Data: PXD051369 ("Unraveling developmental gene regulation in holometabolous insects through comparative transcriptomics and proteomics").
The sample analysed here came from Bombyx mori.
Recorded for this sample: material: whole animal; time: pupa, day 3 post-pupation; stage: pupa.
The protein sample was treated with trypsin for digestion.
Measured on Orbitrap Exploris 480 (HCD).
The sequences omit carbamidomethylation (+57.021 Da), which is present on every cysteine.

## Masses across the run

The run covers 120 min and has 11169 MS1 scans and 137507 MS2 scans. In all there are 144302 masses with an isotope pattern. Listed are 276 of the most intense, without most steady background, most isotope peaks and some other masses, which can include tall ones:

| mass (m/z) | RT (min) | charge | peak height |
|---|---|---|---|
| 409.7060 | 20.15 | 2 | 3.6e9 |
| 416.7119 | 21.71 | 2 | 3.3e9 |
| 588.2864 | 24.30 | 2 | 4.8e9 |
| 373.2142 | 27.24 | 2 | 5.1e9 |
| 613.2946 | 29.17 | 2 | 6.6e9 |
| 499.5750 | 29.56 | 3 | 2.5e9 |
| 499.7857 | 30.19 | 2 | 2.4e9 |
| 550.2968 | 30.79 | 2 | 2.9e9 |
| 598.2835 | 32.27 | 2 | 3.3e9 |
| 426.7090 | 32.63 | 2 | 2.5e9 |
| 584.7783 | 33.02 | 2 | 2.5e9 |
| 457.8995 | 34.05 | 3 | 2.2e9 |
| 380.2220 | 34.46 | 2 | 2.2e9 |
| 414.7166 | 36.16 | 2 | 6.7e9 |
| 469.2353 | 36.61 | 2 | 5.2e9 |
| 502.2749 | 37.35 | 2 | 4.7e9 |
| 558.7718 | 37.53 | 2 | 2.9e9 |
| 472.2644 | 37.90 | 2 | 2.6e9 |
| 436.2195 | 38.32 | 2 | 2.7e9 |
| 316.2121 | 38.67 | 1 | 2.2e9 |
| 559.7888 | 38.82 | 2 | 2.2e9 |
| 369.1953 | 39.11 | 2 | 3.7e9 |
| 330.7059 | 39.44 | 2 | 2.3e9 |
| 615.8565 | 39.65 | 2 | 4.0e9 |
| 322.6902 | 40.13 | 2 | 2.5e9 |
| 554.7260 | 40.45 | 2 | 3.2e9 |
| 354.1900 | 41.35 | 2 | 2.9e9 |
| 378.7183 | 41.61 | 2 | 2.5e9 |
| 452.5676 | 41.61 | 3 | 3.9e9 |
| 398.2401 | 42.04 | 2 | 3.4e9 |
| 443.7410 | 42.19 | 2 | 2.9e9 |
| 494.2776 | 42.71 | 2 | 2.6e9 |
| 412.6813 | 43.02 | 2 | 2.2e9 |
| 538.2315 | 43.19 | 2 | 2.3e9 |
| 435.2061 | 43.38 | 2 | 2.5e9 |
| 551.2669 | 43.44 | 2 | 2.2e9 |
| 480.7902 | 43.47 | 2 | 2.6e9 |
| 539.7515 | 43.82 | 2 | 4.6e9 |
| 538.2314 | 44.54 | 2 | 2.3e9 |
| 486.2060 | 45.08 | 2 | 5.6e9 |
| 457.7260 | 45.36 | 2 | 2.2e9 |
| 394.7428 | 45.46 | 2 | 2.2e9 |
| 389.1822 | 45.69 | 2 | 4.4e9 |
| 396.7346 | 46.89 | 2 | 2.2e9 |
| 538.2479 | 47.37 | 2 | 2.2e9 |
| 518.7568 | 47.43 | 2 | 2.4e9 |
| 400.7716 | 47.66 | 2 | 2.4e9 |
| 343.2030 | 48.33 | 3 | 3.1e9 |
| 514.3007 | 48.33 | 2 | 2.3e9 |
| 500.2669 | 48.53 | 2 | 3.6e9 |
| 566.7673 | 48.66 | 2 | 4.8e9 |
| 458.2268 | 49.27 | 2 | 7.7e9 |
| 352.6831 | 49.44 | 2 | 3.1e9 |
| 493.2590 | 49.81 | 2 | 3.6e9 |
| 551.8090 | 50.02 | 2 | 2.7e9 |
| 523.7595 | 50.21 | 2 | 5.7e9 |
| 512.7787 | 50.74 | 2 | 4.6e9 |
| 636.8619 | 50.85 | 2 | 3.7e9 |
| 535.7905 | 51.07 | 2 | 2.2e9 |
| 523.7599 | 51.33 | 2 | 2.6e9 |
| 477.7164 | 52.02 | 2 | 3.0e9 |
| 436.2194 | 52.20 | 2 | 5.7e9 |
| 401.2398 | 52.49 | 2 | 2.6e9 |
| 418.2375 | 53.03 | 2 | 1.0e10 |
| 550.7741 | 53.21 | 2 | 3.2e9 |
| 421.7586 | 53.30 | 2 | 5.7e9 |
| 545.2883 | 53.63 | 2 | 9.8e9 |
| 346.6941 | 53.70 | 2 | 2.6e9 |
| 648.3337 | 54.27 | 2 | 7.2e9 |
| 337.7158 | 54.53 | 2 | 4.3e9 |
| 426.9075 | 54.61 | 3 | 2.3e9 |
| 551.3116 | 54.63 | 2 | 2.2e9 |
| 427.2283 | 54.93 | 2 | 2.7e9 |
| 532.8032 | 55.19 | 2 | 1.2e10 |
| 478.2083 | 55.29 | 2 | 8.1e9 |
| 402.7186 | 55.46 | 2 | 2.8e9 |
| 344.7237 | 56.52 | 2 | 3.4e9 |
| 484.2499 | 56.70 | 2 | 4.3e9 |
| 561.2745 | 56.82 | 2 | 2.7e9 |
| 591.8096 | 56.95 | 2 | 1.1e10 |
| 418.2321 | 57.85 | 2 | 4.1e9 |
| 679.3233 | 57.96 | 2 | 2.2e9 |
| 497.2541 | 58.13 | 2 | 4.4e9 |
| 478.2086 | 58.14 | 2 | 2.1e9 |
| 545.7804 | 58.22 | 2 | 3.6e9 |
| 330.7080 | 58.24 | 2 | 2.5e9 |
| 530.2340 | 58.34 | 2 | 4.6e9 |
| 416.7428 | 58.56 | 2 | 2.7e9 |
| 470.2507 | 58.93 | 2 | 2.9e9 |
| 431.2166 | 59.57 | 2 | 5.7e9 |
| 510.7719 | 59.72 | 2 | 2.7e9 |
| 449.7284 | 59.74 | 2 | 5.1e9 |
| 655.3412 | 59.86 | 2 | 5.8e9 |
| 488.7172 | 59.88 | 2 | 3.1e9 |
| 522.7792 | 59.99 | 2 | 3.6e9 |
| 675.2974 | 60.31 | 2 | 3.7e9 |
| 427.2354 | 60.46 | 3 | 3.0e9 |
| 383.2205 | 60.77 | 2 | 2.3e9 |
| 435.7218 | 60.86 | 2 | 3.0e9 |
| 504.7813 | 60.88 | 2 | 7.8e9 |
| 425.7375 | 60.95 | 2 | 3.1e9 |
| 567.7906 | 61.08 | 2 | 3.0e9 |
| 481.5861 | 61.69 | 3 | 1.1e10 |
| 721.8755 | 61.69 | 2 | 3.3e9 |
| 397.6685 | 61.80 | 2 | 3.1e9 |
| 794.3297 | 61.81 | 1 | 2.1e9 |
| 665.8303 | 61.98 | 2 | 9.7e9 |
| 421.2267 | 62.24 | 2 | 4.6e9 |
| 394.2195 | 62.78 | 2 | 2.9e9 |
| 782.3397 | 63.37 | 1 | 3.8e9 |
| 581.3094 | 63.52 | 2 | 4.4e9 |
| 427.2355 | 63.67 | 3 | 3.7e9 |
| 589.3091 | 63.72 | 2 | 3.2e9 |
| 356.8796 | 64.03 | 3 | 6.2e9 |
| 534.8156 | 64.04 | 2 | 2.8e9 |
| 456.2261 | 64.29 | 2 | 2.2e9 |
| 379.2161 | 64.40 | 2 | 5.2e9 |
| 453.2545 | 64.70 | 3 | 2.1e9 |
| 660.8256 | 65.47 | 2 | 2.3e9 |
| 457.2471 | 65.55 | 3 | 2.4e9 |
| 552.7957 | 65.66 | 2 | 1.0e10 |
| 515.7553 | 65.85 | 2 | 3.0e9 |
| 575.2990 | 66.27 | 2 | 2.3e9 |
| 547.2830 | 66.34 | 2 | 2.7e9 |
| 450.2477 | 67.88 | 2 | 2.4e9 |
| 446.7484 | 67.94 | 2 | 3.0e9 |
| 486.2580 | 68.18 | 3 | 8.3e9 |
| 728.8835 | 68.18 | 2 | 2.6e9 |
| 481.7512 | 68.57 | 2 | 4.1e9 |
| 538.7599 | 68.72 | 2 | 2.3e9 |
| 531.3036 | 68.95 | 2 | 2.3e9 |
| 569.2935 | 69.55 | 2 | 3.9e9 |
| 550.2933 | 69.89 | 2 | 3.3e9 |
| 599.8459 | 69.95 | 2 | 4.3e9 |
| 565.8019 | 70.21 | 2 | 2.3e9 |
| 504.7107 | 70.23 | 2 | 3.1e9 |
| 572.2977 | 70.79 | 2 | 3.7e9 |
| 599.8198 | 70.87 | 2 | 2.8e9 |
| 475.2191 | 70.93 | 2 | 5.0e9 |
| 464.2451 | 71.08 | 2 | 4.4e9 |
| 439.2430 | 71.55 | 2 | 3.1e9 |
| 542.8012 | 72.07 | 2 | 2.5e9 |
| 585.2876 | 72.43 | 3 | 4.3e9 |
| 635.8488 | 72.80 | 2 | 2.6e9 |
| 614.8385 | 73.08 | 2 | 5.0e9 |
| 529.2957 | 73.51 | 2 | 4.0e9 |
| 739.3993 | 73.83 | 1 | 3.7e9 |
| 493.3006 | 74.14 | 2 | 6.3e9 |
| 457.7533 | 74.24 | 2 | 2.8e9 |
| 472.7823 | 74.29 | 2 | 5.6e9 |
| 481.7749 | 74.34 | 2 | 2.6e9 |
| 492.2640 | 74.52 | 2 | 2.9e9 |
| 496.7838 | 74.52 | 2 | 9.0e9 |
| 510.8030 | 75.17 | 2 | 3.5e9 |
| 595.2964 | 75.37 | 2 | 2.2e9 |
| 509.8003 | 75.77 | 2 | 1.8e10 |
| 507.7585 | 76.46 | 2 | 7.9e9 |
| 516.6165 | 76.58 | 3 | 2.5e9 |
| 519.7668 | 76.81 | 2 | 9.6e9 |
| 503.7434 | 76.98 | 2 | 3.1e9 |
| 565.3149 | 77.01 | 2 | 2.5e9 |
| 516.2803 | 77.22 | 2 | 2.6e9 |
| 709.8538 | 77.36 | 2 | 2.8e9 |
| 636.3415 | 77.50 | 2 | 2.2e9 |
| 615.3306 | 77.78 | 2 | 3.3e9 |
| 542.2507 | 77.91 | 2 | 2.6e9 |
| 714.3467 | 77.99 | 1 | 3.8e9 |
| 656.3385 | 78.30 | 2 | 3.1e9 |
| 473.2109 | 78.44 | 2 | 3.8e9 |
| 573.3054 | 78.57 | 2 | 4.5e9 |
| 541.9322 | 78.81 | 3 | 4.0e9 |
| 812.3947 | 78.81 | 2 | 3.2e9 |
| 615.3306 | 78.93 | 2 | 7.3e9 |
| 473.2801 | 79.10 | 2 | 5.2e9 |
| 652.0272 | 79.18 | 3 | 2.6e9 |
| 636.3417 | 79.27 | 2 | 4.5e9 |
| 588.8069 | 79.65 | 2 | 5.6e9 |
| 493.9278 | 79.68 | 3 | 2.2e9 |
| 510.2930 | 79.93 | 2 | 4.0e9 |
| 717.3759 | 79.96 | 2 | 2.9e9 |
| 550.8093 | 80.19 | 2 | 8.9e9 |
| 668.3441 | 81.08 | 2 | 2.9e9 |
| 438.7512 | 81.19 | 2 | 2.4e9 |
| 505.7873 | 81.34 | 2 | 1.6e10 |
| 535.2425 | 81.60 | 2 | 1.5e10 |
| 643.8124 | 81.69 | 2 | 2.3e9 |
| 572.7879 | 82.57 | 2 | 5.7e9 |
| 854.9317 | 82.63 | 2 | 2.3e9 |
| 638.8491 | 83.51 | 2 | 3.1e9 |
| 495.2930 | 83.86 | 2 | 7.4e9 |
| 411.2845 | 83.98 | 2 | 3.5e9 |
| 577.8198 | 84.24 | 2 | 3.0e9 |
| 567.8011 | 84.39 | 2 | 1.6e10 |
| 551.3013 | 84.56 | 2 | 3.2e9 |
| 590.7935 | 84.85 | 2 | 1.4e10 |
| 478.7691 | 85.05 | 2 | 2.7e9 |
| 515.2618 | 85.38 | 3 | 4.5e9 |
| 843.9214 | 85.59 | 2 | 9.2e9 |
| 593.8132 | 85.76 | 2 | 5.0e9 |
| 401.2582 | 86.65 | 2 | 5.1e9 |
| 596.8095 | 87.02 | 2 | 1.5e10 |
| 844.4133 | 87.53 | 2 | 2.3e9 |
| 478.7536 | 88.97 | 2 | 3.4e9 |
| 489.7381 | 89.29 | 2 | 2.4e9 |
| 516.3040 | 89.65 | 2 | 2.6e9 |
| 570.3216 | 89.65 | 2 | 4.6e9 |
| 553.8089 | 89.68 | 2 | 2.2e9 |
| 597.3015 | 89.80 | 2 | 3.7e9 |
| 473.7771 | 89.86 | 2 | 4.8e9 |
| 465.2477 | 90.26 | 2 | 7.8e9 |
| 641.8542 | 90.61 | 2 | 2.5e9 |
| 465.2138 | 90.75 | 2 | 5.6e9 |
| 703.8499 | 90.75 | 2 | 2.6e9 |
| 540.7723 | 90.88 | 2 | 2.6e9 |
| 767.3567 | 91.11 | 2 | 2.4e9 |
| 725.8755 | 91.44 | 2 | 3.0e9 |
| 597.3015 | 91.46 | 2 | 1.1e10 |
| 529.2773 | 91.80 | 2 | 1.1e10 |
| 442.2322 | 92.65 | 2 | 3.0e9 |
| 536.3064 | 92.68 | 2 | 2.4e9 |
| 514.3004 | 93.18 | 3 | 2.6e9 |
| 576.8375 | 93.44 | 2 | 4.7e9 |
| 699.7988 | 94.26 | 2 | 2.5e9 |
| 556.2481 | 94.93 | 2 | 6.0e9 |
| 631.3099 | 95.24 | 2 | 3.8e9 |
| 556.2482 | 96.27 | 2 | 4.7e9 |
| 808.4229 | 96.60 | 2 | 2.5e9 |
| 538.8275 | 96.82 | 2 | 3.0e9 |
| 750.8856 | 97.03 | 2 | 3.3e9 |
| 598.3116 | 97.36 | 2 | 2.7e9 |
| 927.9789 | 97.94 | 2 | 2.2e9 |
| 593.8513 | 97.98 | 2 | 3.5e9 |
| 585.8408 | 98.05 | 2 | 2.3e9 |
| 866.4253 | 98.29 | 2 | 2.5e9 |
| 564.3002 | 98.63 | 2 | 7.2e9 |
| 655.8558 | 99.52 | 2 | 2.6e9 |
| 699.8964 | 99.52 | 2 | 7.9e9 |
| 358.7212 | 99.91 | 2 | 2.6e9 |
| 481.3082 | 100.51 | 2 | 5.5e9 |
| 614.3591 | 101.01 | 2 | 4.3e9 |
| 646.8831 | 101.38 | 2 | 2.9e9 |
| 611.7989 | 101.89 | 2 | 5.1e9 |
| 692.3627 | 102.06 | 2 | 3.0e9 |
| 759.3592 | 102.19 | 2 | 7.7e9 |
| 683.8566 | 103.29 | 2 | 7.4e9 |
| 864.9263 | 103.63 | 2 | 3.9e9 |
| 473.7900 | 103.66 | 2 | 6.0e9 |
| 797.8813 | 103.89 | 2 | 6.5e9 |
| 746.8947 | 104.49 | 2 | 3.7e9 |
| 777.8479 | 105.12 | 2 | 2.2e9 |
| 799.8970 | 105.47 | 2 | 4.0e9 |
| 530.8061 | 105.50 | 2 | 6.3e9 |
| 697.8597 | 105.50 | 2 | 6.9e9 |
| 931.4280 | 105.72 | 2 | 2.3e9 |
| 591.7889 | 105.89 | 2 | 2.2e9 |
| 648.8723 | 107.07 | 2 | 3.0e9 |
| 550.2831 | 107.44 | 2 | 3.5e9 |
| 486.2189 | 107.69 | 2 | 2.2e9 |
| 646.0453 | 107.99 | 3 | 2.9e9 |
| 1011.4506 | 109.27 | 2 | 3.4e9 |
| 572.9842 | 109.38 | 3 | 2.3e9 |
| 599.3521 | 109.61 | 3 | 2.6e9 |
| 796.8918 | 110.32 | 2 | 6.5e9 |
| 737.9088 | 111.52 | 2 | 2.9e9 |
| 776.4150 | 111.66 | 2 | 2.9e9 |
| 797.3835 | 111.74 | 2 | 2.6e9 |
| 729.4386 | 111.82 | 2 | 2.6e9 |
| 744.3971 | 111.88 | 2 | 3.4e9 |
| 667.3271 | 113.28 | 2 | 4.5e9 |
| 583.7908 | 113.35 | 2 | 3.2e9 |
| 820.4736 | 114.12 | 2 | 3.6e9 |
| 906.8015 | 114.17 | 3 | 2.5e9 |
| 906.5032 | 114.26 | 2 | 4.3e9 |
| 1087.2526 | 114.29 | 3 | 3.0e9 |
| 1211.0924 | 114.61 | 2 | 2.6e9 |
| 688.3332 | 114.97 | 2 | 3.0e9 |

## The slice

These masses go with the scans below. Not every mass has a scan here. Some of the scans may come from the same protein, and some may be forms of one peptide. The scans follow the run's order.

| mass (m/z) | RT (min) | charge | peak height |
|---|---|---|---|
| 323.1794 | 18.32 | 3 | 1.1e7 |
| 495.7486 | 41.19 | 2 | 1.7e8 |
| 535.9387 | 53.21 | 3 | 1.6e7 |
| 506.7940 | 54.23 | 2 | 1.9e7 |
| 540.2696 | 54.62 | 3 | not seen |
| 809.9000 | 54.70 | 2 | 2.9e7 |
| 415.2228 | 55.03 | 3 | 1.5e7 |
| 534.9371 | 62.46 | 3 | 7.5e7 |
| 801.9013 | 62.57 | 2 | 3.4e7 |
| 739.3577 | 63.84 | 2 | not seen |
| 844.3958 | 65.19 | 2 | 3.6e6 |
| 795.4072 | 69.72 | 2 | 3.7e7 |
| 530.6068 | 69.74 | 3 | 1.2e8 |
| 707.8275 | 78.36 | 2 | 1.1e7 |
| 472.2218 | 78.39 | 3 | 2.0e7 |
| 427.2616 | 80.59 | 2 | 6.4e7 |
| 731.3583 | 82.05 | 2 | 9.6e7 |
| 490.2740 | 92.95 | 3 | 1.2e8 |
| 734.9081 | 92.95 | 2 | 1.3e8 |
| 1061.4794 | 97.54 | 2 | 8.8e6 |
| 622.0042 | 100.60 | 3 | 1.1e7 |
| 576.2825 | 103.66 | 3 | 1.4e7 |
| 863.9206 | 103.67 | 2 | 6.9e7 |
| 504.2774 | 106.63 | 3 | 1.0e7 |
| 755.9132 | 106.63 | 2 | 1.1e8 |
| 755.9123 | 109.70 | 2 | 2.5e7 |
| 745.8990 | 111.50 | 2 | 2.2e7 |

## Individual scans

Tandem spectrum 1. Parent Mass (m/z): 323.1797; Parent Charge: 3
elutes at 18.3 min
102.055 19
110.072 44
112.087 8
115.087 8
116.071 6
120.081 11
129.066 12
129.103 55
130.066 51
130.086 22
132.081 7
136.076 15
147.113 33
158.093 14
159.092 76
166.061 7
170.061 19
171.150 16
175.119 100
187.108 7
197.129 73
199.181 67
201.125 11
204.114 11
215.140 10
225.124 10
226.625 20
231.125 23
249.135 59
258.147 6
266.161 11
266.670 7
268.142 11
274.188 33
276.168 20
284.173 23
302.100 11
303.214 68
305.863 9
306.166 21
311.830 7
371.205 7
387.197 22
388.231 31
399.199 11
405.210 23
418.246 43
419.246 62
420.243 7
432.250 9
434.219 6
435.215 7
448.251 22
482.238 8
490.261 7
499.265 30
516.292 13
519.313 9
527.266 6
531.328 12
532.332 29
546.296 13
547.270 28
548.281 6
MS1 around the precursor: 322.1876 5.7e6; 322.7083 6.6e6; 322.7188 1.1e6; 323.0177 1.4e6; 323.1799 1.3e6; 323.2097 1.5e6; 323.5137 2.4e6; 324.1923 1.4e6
Best candidate: KHWQNVR
Probability correct: 0.99
Matched peaks: 110.072 H immonium | 112.087 R-NH3 immonium | 158.093 y(1)-NH3 | 159.092 W immonium | 175.119 y(1) | 226.625 b(3)(2+) | 249.135 b(2)-NH3 | 266.161 b(2) | 274.188 y(2) | 371.205 y(3)-NH3 | 388.231 y(3) | 435.215 b(3)-NH3 | 499.265 y(4)-NH3 | 516.292 y(4)

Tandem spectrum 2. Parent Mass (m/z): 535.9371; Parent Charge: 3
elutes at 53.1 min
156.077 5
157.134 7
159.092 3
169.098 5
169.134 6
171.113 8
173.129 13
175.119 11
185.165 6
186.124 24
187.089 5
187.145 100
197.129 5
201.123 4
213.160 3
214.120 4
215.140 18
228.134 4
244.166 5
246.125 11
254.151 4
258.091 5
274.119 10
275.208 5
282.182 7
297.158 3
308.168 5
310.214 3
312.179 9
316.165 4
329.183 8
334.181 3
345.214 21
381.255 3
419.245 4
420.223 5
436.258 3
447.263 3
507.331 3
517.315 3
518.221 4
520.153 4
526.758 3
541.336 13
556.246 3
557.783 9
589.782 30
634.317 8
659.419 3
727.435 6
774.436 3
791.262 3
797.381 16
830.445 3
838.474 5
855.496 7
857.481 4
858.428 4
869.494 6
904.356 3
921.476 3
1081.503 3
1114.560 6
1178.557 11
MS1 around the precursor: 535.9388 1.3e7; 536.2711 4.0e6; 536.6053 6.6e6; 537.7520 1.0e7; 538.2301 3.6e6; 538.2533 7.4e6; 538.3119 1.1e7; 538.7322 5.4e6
Best candidate: TLNVPCM[+15.9949]DAEALKK
Probability correct: 0.99
Matched peaks: 187.145 a(2) | 197.129 b(2)-H2O | 215.140 b(2) | 275.208 y(2) | 329.183 b(3) | 520.153 PCM[+15.9949]D internal | 557.783 y(10)-CH4SO(2+) | 589.782 y(10)(2+) | 774.436 y(7) | 921.476 y(8) | 1081.503 y(9) | 1114.560 y(10)-CH4SO | 1178.557 y(10)
Another precursor seems to contribute: TIQSVPVPTK (2+), giving 345.214 y(3) | 541.336 y(5) | 727.435 y(7) | 855.496 y(8)

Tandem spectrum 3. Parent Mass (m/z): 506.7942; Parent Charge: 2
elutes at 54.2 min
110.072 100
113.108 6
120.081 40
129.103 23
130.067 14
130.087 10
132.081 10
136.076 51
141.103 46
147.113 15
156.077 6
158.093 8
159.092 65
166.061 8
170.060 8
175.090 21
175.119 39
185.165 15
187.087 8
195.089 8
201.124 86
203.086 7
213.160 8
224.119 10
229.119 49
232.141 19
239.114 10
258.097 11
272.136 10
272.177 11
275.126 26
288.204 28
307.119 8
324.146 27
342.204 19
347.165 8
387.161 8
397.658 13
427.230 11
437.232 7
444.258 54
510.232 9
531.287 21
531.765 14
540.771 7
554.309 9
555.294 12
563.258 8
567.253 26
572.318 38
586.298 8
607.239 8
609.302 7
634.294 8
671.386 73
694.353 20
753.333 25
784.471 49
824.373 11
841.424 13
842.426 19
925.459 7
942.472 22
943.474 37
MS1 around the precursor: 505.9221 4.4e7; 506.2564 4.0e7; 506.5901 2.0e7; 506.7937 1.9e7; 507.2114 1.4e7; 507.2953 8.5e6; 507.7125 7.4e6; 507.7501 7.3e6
Best candidate: DIIVQPATR
Probability correct: 0.99
Matched peaks: 158.093 y(1)-NH3 | 175.119 y(1) | 201.124 a(2) | 229.119 b(2) | 342.204 b(3) | 427.230 y(4)-NH3 | 444.258 y(4) | 554.309 y(5)-H2O | 555.294 y(5)-NH3 | 572.318 y(5) | 671.386 y(6) | 784.471 y(7)

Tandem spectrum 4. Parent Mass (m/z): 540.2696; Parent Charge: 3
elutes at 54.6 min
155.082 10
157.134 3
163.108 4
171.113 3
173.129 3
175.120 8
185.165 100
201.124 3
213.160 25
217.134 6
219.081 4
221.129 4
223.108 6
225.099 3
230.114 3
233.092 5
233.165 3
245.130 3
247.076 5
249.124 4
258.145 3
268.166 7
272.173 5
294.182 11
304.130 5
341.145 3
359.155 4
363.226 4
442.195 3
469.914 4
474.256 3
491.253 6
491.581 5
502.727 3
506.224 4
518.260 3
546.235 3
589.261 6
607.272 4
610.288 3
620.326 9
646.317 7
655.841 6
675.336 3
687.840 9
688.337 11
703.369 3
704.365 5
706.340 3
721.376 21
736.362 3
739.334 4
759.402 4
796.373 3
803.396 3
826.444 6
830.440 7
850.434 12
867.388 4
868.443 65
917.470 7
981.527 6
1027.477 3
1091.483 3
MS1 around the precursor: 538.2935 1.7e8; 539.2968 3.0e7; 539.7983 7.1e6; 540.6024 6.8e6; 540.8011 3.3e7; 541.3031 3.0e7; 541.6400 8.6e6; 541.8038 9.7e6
Best candidate: FPGLLSHQESM[+15.9949]TQK
Probability correct: 0.90
Matched peaks: 217.134 a(2) | 245.130 b(2) | 258.145 y(2)-NH3 | 502.727 y(8)(2+) | 506.224 y(4)-NH3 | 546.235 y(9)(2+) | 610.288 y(5) | 655.841 y(12)-CH4SO(2+) | 675.336 y(6)-CH4SO | 687.840 y(12)(2+) | 688.337 y(12)(2+) iso1 | 704.365 y(13)-CH4SO(2+) | 736.362 y(13)(2+) | 739.334 y(6) | 803.396 y(7)-CH4SO | 867.388 y(7) | 1027.477 y(9)-CH4SO | 1091.483 y(9)

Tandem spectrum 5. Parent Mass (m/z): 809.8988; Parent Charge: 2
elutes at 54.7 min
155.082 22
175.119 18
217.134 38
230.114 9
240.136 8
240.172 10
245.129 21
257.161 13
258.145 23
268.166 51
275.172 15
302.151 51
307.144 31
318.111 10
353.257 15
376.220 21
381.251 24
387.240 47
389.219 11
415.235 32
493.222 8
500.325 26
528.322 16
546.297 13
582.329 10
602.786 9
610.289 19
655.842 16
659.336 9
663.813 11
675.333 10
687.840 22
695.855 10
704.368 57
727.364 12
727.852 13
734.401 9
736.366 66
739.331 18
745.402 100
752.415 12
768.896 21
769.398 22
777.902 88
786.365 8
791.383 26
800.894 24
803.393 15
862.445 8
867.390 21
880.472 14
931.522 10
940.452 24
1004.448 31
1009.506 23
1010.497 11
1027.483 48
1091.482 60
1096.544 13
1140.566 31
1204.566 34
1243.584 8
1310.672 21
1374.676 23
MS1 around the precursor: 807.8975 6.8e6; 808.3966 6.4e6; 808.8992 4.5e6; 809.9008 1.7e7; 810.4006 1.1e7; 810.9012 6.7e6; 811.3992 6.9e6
Same neutral mass as scan 4, in a different charge state and at about the same time. Recurring here: scan 4's b(2), y(5), y(6), y(7), y(9), y(12)(2+) and y(13)(2+).
Best candidate: FPGLLSHQESM[+15.9949]TQK
Probability correct: 0.99
Matched peaks: 155.082 PG internal | 217.134 a(2) | 230.114 TQ internal | 245.129 b(2) | 257.161 y(2)-H2O | 258.145 y(2)-NH3 | 268.166 PGL internal | 275.172 y(2) | 302.151 b(3) | 376.220 y(3) | 381.251 PGLL internal | 387.240 a(4) | 415.235 b(4) | 500.325 a(5) | 528.322 b(5) | 602.786 y(10)(2+) | 610.289 y(5) | 655.842 y(12)-CH4SO(2+) | 659.336 y(11)(2+) | 663.813 b(12)-H2O(2+) | 675.333 y(6)-CH4SO | 687.840 y(12)(2+) | 704.368 y(13)-CH4SO(2+) | 727.364 y(13)-H2O(2+) | 734.401 b(7)-H2O | 736.366 y(13)(2+) | 739.331 y(6) | 752.415 b(7) | 777.902 precursor-CH4SO(2+) | 800.894 precursor-H2O(2+) | 803.393 y(7)-CH4SO | 867.390 y(7) | 880.472 b(8) | 940.452 y(8)-CH4SO | 1004.448 y(8) | 1009.506 b(9) | 1027.483 y(9)-CH4SO | 1091.482 y(9) | 1096.544 b(10) | 1140.566 y(10)-CH4SO | 1204.566 y(10) | 1243.584 b(11) | 1310.672 y(12)-CH4SO | 1374.676 y(12)

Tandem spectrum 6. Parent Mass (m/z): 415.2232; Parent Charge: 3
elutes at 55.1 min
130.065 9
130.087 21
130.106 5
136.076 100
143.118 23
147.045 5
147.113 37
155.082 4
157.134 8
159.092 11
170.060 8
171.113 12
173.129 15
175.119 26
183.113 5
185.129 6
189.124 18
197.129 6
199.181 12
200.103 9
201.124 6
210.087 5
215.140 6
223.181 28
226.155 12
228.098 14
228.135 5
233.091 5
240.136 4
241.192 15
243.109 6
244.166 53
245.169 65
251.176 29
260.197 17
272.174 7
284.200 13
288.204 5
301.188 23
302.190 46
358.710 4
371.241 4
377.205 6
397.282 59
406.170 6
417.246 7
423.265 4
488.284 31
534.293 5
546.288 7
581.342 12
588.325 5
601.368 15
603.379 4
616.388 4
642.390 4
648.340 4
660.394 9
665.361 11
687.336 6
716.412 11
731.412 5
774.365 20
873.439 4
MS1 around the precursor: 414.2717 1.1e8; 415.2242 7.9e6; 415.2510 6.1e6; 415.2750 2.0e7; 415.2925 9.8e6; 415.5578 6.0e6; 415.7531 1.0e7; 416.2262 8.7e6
Best candidate: IGVTVSFNNHR
Probability correct: 0.90
Matched peaks: 143.118 a(2) | 171.113 b(2) | 175.119 y(1) | 687.336 y(5) | 774.365 y(6) | 873.439 y(7)

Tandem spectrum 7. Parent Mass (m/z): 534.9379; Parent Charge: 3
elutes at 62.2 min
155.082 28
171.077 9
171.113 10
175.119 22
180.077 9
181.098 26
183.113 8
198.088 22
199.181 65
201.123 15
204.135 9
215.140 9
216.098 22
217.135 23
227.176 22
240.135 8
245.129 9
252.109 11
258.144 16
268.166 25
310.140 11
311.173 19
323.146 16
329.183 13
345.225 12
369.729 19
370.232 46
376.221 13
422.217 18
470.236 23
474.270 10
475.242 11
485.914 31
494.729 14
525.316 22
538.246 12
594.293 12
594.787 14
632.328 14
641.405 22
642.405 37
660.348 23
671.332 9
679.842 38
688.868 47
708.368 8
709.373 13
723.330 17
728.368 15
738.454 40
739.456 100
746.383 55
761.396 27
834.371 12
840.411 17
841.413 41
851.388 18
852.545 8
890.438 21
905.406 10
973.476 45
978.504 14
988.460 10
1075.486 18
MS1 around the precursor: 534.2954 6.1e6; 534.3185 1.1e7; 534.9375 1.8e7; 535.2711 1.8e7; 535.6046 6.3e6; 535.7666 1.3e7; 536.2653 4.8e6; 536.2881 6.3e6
Relative to scan 5, the neutral mass is about 15.99 Da lighter. Recurring here: that scan's b(2) and y(3). Shifted by that mass: scan 5's y(5) to 594.293, y(6) to 723.330, y(7) to 851.388, y(8) to 988.460, y(9) to 1075.486.
Best candidate: FPGLLSHQESMTQK
Probability correct: 0.99
Matched peaks: 217.135 a(2) | 245.129 b(2) | 258.144 y(2)-NH3 | 376.221 y(3) | 485.914 y(13)(3+) | 494.729 y(8)(2+) | 538.246 y(9)(2+) | 594.293 y(5) | 594.787 y(10)(2+) | 671.332 y(12)-NH3(2+) | 679.842 y(12)(2+) | 723.330 y(6) | 728.368 y(13)(2+) | 834.371 y(7)-NH3 | 851.388 y(7) | 988.460 y(8) | 1075.486 y(9)

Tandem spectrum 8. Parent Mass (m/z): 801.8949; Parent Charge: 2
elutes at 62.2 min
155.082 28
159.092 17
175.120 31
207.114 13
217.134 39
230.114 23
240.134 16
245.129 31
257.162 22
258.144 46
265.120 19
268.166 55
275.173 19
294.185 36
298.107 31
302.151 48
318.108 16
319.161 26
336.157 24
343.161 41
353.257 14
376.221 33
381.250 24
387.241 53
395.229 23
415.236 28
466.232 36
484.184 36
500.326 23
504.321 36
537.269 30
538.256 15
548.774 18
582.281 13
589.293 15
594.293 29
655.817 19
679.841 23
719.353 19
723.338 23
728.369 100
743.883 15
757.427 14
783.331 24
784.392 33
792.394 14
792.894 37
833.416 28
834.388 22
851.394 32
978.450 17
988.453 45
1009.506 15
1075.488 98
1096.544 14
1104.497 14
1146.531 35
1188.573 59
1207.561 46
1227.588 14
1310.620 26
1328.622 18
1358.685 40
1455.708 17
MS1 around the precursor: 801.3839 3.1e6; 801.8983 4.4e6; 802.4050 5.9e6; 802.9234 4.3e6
Same neutral mass as scan 7, at another charge and at about the same time. Recurring here: scan 7's y(3), y(5), y(6), y(7), y(8), y(9), y(12)(2+) and y(13)(2+).
Best candidate: FPGLLSHQESMTQK
Probability correct: 0.90
Matched peaks: 155.082 PG internal | 217.134 a(2) | 230.114 TQ internal | 245.129 b(2) | 257.162 y(2)-H2O | 258.144 y(2)-NH3 | 268.166 PGL internal | 275.173 y(2) | 302.151 b(3) | 376.221 y(3) | 381.250 PGLL internal | 387.241 a(4) | 415.236 b(4) | 548.774 b(10)(2+) | 594.293 y(5) | 655.817 b(12)-H2O(2+) | 679.841 y(12)(2+) | 723.338 y(6) | 728.369 y(13)(2+) | 792.894 precursor-H2O(2+) | 851.394 y(7) | 988.453 y(8) | 1009.506 b(9) | 1075.488 y(9) | 1096.544 b(10) | 1188.573 y(10) | 1227.588 b(11) | 1310.620 b(12)-H2O | 1328.622 b(12) | 1358.685 y(12)

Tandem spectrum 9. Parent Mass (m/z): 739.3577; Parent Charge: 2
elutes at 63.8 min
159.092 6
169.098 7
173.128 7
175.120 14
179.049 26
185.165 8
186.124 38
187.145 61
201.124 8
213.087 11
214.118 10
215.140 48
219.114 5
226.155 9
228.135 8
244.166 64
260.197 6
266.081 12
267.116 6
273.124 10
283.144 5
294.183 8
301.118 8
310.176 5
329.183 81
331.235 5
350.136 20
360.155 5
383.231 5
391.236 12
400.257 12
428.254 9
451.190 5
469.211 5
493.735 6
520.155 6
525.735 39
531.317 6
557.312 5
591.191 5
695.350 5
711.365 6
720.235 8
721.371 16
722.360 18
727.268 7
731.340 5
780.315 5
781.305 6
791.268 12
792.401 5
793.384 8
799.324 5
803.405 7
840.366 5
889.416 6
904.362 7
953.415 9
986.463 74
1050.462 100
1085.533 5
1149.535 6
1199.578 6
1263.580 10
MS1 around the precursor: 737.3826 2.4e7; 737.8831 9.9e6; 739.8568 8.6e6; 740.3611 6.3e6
Relative to scan 2, the neutral mass is about 128.09 Da lighter. Shared peaks include scan 2's b(2) and b(3). Moved by the same mass, divided by the ion's charge: that scan's y(8) to 793.384 (y(7) here), y(9) to 953.415 (y(8) here), y(10) to 1050.462 (y(9) here), y(10)(2+) to 525.735 (y(9)(2+) here).
Best candidate: TLNVPCM[+15.9949]DAEALK
Probability correct: 0.99
Matched peaks: 186.124 NV-CO internal | 187.145 a(2) | 214.118 NV internal | 215.140 b(2) | 228.135 LN internal | 260.197 y(2) | 329.183 b(3) | 331.235 y(3) | 400.257 a(4) | 428.254 b(4) | 493.735 y(9)-CH4SO(2+) | 520.155 PCM[+15.9949]D internal | 525.735 y(9)(2+) | 531.317 y(5) | 591.191 PCM[+15.9949]DA internal | 720.235 PCM[+15.9949]DAE internal | 793.384 y(7) | 889.416 y(8)-CH4SO | 953.415 y(8) | 986.463 y(9)-CH4SO | 1050.462 y(9) | 1085.533 y(10)-CH4SO | 1149.535 y(10) | 1199.578 y(11)-CH4SO | 1263.580 y(11)

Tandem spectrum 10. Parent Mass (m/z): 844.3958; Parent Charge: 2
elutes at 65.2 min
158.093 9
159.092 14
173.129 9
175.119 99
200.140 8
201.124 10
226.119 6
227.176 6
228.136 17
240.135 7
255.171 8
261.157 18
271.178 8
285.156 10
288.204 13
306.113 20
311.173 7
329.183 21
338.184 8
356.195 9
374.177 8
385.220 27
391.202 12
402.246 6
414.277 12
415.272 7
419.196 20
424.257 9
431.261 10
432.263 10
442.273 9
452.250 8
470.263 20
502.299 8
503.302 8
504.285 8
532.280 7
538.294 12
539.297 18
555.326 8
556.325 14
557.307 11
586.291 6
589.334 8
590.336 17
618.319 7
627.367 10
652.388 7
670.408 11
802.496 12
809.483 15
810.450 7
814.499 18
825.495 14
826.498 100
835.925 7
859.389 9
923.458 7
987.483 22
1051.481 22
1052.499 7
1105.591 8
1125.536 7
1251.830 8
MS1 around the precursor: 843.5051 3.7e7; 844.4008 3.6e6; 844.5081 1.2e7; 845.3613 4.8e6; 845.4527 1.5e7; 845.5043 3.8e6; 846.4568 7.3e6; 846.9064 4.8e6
Best candidate: no peptide assigned

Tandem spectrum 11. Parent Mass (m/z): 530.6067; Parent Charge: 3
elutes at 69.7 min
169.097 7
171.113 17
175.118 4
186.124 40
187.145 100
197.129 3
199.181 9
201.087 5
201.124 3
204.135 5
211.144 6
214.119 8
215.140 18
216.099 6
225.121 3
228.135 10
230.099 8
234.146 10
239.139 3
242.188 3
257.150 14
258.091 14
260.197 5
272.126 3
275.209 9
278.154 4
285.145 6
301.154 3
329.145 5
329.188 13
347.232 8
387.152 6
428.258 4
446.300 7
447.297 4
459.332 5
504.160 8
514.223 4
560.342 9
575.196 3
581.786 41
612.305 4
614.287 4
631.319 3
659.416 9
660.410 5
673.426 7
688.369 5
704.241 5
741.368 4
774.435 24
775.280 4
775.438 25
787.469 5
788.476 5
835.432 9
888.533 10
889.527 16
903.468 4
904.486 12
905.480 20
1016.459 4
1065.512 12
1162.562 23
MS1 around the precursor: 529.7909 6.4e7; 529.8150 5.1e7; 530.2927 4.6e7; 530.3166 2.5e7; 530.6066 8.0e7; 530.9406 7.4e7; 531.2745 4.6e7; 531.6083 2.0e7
Against scan 2, the neutral mass is about 15.99 Da lighter. Recurring here: that scan's b(2), b(3), y(2) and y(7). Moved by the same mass, divided by the ion's charge: scan 2's y(8) to 905.480, y(9) to 1065.512, y(10) to 1162.562, y(10)(2+) to 581.786.
Best candidate: TLNVPCMDAEALKK
Probability correct: 0.99
Matched peaks: 186.124 NV-CO internal | 187.145 a(2) | 197.129 b(2)-H2O | 201.087 AE internal | 214.119 NV internal | 215.140 b(2) | 228.135 LN internal | 230.099 PC-CO internal | 242.188 LK internal | 258.091 PC internal | 272.126 AEA internal | 275.209 y(2) | 329.188 b(3) | 387.152 DAEA internal | 428.258 b(4) | 459.332 y(4) | 504.160 PCMD internal | 575.196 PCMDA internal | 581.786 y(10)(2+) | 631.319 y(11)(2+) | 659.416 y(6) | 704.241 PCMDAE internal | 774.435 y(7) | 905.480 y(8) | 1065.512 y(9) | 1162.562 y(10)

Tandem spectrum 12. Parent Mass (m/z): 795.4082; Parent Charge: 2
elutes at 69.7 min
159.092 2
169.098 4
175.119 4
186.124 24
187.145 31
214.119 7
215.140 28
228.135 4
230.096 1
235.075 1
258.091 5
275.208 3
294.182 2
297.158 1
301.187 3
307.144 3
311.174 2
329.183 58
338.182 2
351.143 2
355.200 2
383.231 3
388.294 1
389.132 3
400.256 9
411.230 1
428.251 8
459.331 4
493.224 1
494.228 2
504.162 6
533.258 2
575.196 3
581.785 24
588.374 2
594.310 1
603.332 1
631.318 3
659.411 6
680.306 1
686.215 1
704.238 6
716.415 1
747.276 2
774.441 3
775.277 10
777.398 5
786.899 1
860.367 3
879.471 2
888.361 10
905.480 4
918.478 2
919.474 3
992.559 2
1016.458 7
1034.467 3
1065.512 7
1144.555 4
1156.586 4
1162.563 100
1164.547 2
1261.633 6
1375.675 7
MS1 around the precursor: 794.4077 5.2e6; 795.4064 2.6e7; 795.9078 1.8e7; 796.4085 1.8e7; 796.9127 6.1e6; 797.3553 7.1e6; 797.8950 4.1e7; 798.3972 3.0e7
Same neutral mass as scan 11, at another charge and at about the same time. Recurring here: scan 11's y(4), y(6), y(7), y(8), y(9), y(10), y(10)(2+) and y(11)(2+).
Best candidate: TLNVPCMDAEALKK
Probability correct: 0.99
Matched peaks: 186.124 NV-CO internal | 187.145 a(2) | 214.119 NV internal | 215.140 b(2) | 228.135 LN internal | 230.096 PC-CO internal | 258.091 PC internal | 275.208 y(2) | 301.187 a(3) | 311.174 b(3)-H2O | 329.183 b(3) | 388.294 y(3) | 389.132 PCM internal | 400.256 a(4) | 428.251 b(4) | 459.331 y(4) | 504.162 PCMD internal | 533.258 y(9)(2+) | 575.196 PCMDA internal | 581.785 y(10)(2+) | 588.374 y(5) | 631.318 y(11)(2+) | 659.411 y(6) | 704.238 PCMDAE internal | 774.441 y(7) | 786.899 precursor-NH3(2+) | 905.480 y(8) | 1065.512 y(9) | 1144.555 y(10)-H2O | 1162.563 y(10) | 1261.633 y(11) | 1375.675 y(12)

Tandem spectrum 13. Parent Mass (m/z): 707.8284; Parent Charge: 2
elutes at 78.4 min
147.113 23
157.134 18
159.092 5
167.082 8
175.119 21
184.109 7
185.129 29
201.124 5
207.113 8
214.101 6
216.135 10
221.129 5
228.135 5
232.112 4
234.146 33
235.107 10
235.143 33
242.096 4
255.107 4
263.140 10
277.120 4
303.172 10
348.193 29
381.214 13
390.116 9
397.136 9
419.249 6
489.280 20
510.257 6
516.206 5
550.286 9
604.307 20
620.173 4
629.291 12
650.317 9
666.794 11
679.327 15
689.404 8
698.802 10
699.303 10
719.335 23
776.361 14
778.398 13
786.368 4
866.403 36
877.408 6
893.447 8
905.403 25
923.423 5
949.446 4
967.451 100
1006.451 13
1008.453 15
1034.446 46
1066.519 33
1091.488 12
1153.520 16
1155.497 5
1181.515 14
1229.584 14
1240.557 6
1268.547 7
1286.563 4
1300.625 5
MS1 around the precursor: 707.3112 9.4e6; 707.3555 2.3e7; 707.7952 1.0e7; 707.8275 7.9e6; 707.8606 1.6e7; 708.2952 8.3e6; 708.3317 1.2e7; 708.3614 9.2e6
Best candidate: DRDELFEEFSK
Probability correct: 0.99
Matched peaks: 147.113 y(1) | 216.135 y(2)-H2O | 234.146 y(2) | 255.107 b(2)-NH3 | 381.214 y(3) | 510.257 y(4) | 516.206 b(4) | 629.291 b(5) | 650.317 y(10)(2+) | 776.361 b(6) | 786.368 y(6) | 877.408 a(7) | 905.403 b(7) | 1006.451 a(8) | 1034.446 b(8) | 1153.520 a(9) | 1181.515 b(9) | 1240.557 a(10) | 1268.547 b(10)
Another precursor seems to contribute: LAYVTFDDTNVR (2+), giving 175.119 y(1) | 185.129 b(2) | 348.193 b(3) | 489.280 y(4) | 604.307 y(5) | 719.335 y(6) | 866.403 y(7) | 967.451 y(8) | 1066.519 y(9) | 1229.584 y(10) | 1300.625 y(11)

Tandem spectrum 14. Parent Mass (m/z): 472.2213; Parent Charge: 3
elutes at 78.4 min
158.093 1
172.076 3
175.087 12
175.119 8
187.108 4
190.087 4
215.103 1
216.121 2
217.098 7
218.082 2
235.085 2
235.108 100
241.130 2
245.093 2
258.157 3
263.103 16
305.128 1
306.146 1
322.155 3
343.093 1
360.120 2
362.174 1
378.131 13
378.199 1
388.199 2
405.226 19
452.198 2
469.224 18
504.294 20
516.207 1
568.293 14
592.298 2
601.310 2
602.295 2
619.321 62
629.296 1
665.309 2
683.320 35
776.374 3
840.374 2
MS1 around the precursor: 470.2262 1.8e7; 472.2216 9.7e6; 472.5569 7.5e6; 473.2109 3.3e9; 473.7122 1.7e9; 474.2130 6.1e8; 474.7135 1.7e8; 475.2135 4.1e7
Best candidate: DRDELFEEFSK
Probability correct: 0.60
Next best: something else (prob. 0.40)
Matched peaks: 306.146 b(5)-H2O(2+) | 516.207 b(4) | 629.296 b(5)
Another precursor seems to contribute: DFDVFM[+15.9949]R (2+), giving 175.119 y(1) | 263.103 b(2) | 322.155 y(2) | 378.131 b(3) | 469.224 y(3) | 568.293 y(4) | 683.320 y(5)

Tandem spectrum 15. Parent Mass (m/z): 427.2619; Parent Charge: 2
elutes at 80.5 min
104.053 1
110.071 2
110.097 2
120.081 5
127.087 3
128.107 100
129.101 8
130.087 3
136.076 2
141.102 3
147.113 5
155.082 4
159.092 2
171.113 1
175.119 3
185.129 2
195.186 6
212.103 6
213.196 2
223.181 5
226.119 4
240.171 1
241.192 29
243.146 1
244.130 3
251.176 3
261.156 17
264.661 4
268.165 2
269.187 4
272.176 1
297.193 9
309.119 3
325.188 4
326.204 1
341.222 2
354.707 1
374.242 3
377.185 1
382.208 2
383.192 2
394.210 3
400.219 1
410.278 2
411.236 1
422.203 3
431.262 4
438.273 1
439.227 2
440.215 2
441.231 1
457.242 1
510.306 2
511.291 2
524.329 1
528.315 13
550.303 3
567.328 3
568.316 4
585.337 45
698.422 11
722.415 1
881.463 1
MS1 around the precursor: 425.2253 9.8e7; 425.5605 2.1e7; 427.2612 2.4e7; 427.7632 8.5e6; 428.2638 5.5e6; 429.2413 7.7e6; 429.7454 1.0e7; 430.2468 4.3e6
Best candidate: [+42.0106]-LLGPGLNK
Probability correct: 0.85
Next best: something else (prob. 0.15)
Matched peaks: 127.087 GP-CO internal | 128.107 a(1) | 129.101 y(1)-H2O | 130.087 y(1)-NH3 | 147.113 y(1) | 155.082 GP internal | 171.113 LG internal | 212.103 GPG internal | 241.192 a(2) | 243.146 y(2)-H2O | 244.130 y(2)-NH3 | 251.176 b(2)-H2O | 261.156 y(2) | 264.661 y(5)(2+) | 268.165 LGP internal | 269.187 b(2) | 325.188 LGPG internal | 374.242 y(3) | 382.208 PGLN internal | 431.262 y(4) | 511.291 y(5)-NH3 | 528.315 y(5) | 568.316 y(6)-NH3 | 585.337 y(6) | 698.422 y(7)

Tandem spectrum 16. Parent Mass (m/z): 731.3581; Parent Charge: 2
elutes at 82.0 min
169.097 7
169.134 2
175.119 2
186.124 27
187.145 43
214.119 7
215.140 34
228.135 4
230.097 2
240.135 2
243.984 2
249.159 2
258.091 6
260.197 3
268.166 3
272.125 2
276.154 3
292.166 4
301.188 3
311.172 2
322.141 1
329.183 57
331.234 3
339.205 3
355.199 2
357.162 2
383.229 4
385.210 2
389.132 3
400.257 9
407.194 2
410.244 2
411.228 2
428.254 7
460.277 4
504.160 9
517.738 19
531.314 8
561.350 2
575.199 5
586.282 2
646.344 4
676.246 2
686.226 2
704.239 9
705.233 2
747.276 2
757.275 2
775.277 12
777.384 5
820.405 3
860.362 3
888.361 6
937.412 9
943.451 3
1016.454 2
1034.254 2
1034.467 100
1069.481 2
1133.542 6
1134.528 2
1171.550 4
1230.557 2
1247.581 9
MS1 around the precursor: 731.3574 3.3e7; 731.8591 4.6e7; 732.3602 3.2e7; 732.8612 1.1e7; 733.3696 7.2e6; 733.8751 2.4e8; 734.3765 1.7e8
Compared with scan 9, this peptide measures about 16.00 Da lighter. The peaks in common include that scan's b(2), b(3), b(4), y(2), y(3) and y(5). Moved by the same mass, divided by the ion's charge: that scan's y(7) to 777.384, y(8) to 937.412, y(9) to 1034.467, y(9)(2+) to 517.738, y(10) to 1133.542.
Best candidate: TLNVPCMDAEALK
Probability correct: 0.99
Matched peaks: 186.124 NV-CO internal | 187.145 a(2) | 214.119 NV internal | 215.140 b(2) | 228.135 LN internal | 230.097 PC-CO internal | 258.091 PC internal | 260.197 y(2) | 272.125 AEA internal | 301.188 a(3) | 311.172 b(3)-H2O | 329.183 b(3) | 331.234 y(3) | 357.162 VPC internal | 385.210 AEAL internal | 389.132 PCM internal | 400.257 a(4) | 410.244 b(4)-H2O | 411.228 b(4)-NH3 | 428.254 b(4) | 460.277 y(4) | 504.160 PCMD internal | 517.738 y(9)(2+) | 531.314 y(5) | 575.199 PCMDA internal | 646.344 y(6) | 704.239 PCMDAE internal | 777.384 y(7) | 937.412 y(8) | 1016.454 y(9)-H2O | 1034.467 y(9) | 1133.542 y(10) | 1230.557 y(11)-NH3 | 1247.581 y(11)

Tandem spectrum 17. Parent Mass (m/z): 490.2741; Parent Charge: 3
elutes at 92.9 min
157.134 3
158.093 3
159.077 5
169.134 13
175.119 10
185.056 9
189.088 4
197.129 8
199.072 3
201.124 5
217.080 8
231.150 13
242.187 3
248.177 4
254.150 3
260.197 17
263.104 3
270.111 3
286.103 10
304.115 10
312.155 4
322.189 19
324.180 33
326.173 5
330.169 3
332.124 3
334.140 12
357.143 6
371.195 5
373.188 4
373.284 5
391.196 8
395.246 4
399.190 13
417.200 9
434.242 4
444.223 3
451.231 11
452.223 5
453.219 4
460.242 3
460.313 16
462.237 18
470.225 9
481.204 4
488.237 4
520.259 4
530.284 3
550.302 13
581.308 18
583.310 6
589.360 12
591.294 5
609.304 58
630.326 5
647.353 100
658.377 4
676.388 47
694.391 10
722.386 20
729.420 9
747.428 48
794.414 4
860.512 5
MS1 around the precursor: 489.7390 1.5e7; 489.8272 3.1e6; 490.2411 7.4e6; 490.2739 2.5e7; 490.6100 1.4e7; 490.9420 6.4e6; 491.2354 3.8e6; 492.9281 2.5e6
Best candidate: KFDAFLASESLIK
Probability correct: 0.99
Matched peaks: 242.187 y(2)-H2O | 248.177 a(2) | 260.197 y(2) | 286.103 SES-H2O internal | 304.115 SES internal | 312.155 ESL-H2O internal | 330.169 ESL internal | 334.140 FDA internal | 373.188 b(3)-H2O | 373.284 y(3) | 391.196 b(3) | 417.200 SESL internal | 434.242 a(4) | 444.223 b(4)-H2O | 460.313 y(4) | 462.237 b(4) | 581.308 a(5) | 589.360 y(5) | 591.294 b(5)-H2O | 609.304 b(5) | 658.377 y(6)-H2O | 676.388 y(6) | 694.391 a(6) | 722.386 b(6) | 729.420 y(7)-H2O | 747.428 y(7) | 860.512 y(8)

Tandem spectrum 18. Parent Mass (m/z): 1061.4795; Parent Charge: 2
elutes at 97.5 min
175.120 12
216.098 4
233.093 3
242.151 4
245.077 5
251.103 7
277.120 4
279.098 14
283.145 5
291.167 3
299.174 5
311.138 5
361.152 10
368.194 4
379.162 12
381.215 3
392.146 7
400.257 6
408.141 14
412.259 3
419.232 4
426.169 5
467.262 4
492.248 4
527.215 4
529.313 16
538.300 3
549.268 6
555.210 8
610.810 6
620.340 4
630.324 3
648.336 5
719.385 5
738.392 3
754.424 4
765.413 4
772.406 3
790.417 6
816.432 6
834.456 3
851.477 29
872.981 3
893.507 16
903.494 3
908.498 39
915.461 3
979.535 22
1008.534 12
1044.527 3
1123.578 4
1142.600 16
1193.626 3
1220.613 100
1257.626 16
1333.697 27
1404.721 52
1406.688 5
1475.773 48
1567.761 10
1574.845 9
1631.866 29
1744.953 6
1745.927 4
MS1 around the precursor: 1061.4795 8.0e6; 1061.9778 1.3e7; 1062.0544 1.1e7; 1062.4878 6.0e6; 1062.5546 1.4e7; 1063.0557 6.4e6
Best candidate: YDEFYFDYAGPPQPSAVR
Probability correct: 0.99
Matched peaks: 175.120 y(1) | 251.103 a(2) | 279.098 b(2) | 392.146 DEF internal | 408.141 b(3) | 426.169 YFD internal | 527.215 a(4) | 529.313 y(5) | 555.210 b(4) | 754.424 y(7) | 834.456 y(8)-NH3 | 851.477 y(8) | 908.498 y(9) | 979.535 y(10) | 1142.600 y(11) | 1257.626 y(12) | 1567.761 y(14)
Another precursor seems to contribute: YSQLGVAALPDDKFQALMR (2+), giving 379.162 b(3) | 492.248 b(4) | 549.268 b(5) | 648.336 b(6) | 765.413 y(6) | 790.417 b(8) | 893.507 y(7) | 903.494 b(9) | 1008.534 y(8) | 1220.613 y(10) | 1333.697 y(11) | 1475.773 y(13) | 1574.845 y(14) | 1631.866 y(15) | 1744.953 y(16)

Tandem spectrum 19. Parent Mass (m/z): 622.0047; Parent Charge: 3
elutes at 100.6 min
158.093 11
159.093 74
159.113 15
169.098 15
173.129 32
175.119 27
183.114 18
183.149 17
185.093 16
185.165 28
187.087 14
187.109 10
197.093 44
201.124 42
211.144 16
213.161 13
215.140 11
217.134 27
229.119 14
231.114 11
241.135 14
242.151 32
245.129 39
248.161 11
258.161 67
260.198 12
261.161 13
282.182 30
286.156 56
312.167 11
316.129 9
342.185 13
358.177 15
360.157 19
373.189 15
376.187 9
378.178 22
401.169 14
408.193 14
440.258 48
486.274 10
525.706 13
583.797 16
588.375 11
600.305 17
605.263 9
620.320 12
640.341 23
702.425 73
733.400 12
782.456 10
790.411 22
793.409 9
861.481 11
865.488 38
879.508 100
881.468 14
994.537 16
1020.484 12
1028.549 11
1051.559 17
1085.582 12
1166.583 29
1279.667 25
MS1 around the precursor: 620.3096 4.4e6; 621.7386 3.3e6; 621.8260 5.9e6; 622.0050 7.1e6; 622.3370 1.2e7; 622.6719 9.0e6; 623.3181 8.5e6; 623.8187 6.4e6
Best candidate: LSVWVLDGDPGHTNLLK
Probability correct: 0.99
Matched peaks: 159.093 W immonium | 173.129 a(2) | 183.114 b(2)-H2O | 201.124 b(2) | 260.198 y(2) | 282.182 b(3)-H2O | 373.189 SVW internal | 401.169 LDGD internal | 440.258 y(8)(2+) | 486.274 b(4) | 583.797 y(11)(2+) | 588.375 y(5) | 620.320 PGHTNL internal | 640.341 y(12)(2+) | 782.456 y(7) | 879.508 y(8) | 994.537 y(9) | 1051.559 y(10) | 1166.583 y(11) | 1279.667 y(12)

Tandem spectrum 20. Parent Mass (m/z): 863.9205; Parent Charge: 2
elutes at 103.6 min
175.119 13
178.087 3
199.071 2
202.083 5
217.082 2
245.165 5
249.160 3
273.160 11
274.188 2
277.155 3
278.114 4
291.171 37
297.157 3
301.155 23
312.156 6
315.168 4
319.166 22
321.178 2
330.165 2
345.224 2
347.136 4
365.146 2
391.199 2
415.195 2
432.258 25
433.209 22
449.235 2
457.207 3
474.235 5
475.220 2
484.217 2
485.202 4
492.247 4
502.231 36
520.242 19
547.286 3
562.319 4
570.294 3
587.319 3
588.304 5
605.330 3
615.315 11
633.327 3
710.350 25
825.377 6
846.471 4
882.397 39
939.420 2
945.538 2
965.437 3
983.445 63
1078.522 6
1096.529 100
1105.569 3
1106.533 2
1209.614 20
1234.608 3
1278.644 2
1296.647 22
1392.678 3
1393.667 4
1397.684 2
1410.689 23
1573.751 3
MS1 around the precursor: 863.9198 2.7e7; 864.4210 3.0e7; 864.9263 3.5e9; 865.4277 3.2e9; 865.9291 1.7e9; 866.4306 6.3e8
Best candidate: DTLYECVNAVLQSSK
Probability correct: 0.90
Matched peaks: 199.071 b(2)-H2O | 217.082 b(2) | 312.156 b(3)-H2O | 321.178 y(3) | 330.165 b(3) | 449.235 y(4) | 475.220 b(4)-H2O | 562.319 y(5) | 846.471 y(8) | 945.538 y(9) | 1105.569 y(10) | 1234.608 y(11) | 1397.684 y(12)

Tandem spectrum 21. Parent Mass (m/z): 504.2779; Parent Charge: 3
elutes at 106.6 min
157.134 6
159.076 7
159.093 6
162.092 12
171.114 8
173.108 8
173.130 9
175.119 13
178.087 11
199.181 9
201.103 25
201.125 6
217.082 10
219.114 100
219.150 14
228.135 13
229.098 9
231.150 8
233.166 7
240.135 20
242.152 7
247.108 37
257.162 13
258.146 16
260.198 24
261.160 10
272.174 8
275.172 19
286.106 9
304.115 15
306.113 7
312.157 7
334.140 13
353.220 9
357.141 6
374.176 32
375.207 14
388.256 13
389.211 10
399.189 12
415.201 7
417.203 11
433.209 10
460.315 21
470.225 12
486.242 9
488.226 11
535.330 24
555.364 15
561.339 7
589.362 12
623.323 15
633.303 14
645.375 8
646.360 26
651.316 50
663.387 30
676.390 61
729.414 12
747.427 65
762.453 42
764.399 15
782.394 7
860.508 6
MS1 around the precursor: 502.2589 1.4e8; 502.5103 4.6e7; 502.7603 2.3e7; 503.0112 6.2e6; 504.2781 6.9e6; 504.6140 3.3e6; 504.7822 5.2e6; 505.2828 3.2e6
Against scan 17, the neutral mass is about 42.01 Da heavier. The peaks in common include that scan's y(2), y(4), y(5), y(6), y(7) and y(8). Moved by the same mass: that scan's b(3) to 433.209, b(5) to 651.316, b(6) to 764.399.
Best candidate: [+42.0106]-KFDAFLASESLIK
Probability correct: 0.85
Next best: something else (prob. 0.15)
Matched peaks: 171.114 b(1) | 260.198 y(2) | 286.106 SES-H2O internal | 304.115 SES internal | 334.140 FDA internal | 415.201 b(3)-H2O | 417.203 SESL internal | 433.209 b(3) | 460.315 y(4) | 589.362 y(5) | 623.323 a(5) | 633.303 b(5)-H2O | 651.316 b(5) | 676.390 y(6) | 729.414 y(7)-H2O | 747.427 y(7) | 764.399 b(6) | 860.508 y(8)

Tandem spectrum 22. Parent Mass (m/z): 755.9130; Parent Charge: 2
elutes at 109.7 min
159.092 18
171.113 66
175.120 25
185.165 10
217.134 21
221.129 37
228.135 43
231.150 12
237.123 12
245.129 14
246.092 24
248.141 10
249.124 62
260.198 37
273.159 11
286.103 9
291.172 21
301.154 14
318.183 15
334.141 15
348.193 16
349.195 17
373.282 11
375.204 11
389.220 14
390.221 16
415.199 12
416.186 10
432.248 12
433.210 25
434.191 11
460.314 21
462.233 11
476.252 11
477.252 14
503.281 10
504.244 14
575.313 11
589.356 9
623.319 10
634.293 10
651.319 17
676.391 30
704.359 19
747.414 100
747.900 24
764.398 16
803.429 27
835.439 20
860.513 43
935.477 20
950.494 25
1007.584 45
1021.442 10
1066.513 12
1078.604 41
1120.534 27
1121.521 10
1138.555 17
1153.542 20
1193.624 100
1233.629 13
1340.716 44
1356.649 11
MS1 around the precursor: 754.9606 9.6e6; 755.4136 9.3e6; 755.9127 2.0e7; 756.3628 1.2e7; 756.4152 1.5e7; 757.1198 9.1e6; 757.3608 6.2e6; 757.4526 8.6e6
The same neutral mass as scan 21, in a different charge state, but 3 min later. Shared peaks include scan 21's b(3), b(5), b(6), y(2), y(4), y(5), y(6) and y(8).
Best candidate: [+42.0106]-KFDAFLASESLIK
Probability correct: 0.90
Matched peaks: 171.113 b(1) | 260.198 y(2) | 301.154 b(2)-NH3 | 318.183 b(2) | 334.141 FDA internal | 373.282 y(3) | 415.199 b(3)-H2O | 416.186 b(3)-NH3 | 433.210 b(3) | 460.314 y(4) | 476.252 a(4) | 504.244 b(4) | 589.356 y(5) | 623.319 a(5) | 634.293 b(5)-NH3 | 651.319 b(5) | 676.391 y(6) | 764.398 b(6) | 835.439 b(7) | 860.513 y(8) | 1007.584 y(9) | 1078.604 y(10) | 1120.534 b(10)-H2O | 1121.521 b(10)-NH3 | 1138.555 b(10) | 1233.629 b(11)-H2O | 1340.716 y(12)

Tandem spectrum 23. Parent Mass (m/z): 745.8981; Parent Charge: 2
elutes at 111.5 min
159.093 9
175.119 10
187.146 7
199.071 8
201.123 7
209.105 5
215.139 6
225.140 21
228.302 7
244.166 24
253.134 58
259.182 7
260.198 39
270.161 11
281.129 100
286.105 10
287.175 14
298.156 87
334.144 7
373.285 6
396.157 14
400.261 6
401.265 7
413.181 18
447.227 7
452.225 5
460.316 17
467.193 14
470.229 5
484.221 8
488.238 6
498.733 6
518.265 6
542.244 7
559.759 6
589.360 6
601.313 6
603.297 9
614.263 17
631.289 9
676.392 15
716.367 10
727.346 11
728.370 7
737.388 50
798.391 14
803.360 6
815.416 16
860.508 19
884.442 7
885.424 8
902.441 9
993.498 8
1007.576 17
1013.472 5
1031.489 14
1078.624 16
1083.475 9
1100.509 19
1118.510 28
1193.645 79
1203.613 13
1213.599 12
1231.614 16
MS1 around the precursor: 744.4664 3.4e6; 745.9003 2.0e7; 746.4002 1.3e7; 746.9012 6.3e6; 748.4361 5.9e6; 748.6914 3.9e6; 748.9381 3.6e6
Best candidate: no peptide assigned

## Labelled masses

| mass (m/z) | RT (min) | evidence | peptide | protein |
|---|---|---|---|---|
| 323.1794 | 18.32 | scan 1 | KHWQNVR | RpL10A |
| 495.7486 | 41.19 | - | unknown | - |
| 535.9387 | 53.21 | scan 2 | TLNVPCM[+15.9949]DAEALKK | RpL10A |
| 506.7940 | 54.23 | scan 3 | DIIVQPATR | Dynein light intermediate chain (A0A8R2MBB8) |
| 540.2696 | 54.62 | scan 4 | FPGLLSHQESM[+15.9949]TQK | RpL10A |
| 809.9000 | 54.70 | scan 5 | FPGLLSHQESM[+15.9949]TQK | RpL10A |
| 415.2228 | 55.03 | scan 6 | IGVTVSFNNHR | RRM domain-containing protein (A0A8R2LVV7) |
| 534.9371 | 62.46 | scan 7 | FPGLLSHQESMTQK | RpL10A |
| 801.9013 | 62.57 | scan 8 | FPGLLSHQESMTQK | RpL10A |
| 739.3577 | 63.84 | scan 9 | TLNVPCM[+15.9949]DAEALK | RpL10A |
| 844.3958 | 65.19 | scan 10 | unknown | - |
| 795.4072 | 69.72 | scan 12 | TLNVPCMDAEALKK | RpL10A |
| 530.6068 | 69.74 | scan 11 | TLNVPCMDAEALKK | RpL10A |
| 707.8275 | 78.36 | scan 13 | DRDELFEEFSK | RRM domain-containing protein (A0A8R2LVV7) |
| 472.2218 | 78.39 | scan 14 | DRDELFEEFSK (uncertain) | RRM domain-containing protein (A0A8R2LVV7), if the peptide is right |
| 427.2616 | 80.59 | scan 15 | [+42.0106]-LLGPGLNK | RpL10A |
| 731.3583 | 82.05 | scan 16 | TLNVPCMDAEALK | RpL10A |
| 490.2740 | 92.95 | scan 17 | KFDAFLASESLIK | RpL10A |
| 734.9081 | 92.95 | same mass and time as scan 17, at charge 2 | KFDAFLASESLIK | RpL10A |
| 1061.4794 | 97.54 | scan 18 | YDEFYFDYAGPPQPSAVR | RRM domain-containing protein (A0A8R2LVV7) |
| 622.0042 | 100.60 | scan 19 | LSVWVLDGDPGHTNLLK | Dynein light intermediate chain (A0A8R2MBB8) |
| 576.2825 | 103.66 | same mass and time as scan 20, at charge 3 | DTLYECVNAVLQSSK | RpL10A |
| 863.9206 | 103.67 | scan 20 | DTLYECVNAVLQSSK | RpL10A |
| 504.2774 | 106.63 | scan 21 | [+42.0106]-KFDAFLASESLIK | RpL10A |
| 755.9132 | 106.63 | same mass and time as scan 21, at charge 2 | [+42.0106]-KFDAFLASESLIK | RpL10A |
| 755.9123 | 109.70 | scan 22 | [+42.0106]-KFDAFLASESLIK | RpL10A |
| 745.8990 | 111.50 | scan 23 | unknown | - |

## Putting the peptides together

- Scans 1, 2, 4, 5, 7, 8, 9, 11, 12, 15, 16, 17, 20, 21 and 22: 7 peptides of Large ribosomal subunit protein uL1 (RpL10A, Q5UAS9). These scans cover residues 8-22, 79-92, 106-118, 123-130, 134-147 and 196-202 of its 217 residues.
- Scans 3 and 19: 2 peptides of Dynein light intermediate chain (A0A8R2MBB8). These scans cover residues 93-109 and 333-341 of its 464 residues.
- Scans 6, 13 and 18: 3 peptides of RRM domain-containing protein (A0A8R2LVV7). These scans cover residues 237-247, 258-268 and 492-509 of its 618 residues. Scan 14 may belong here too.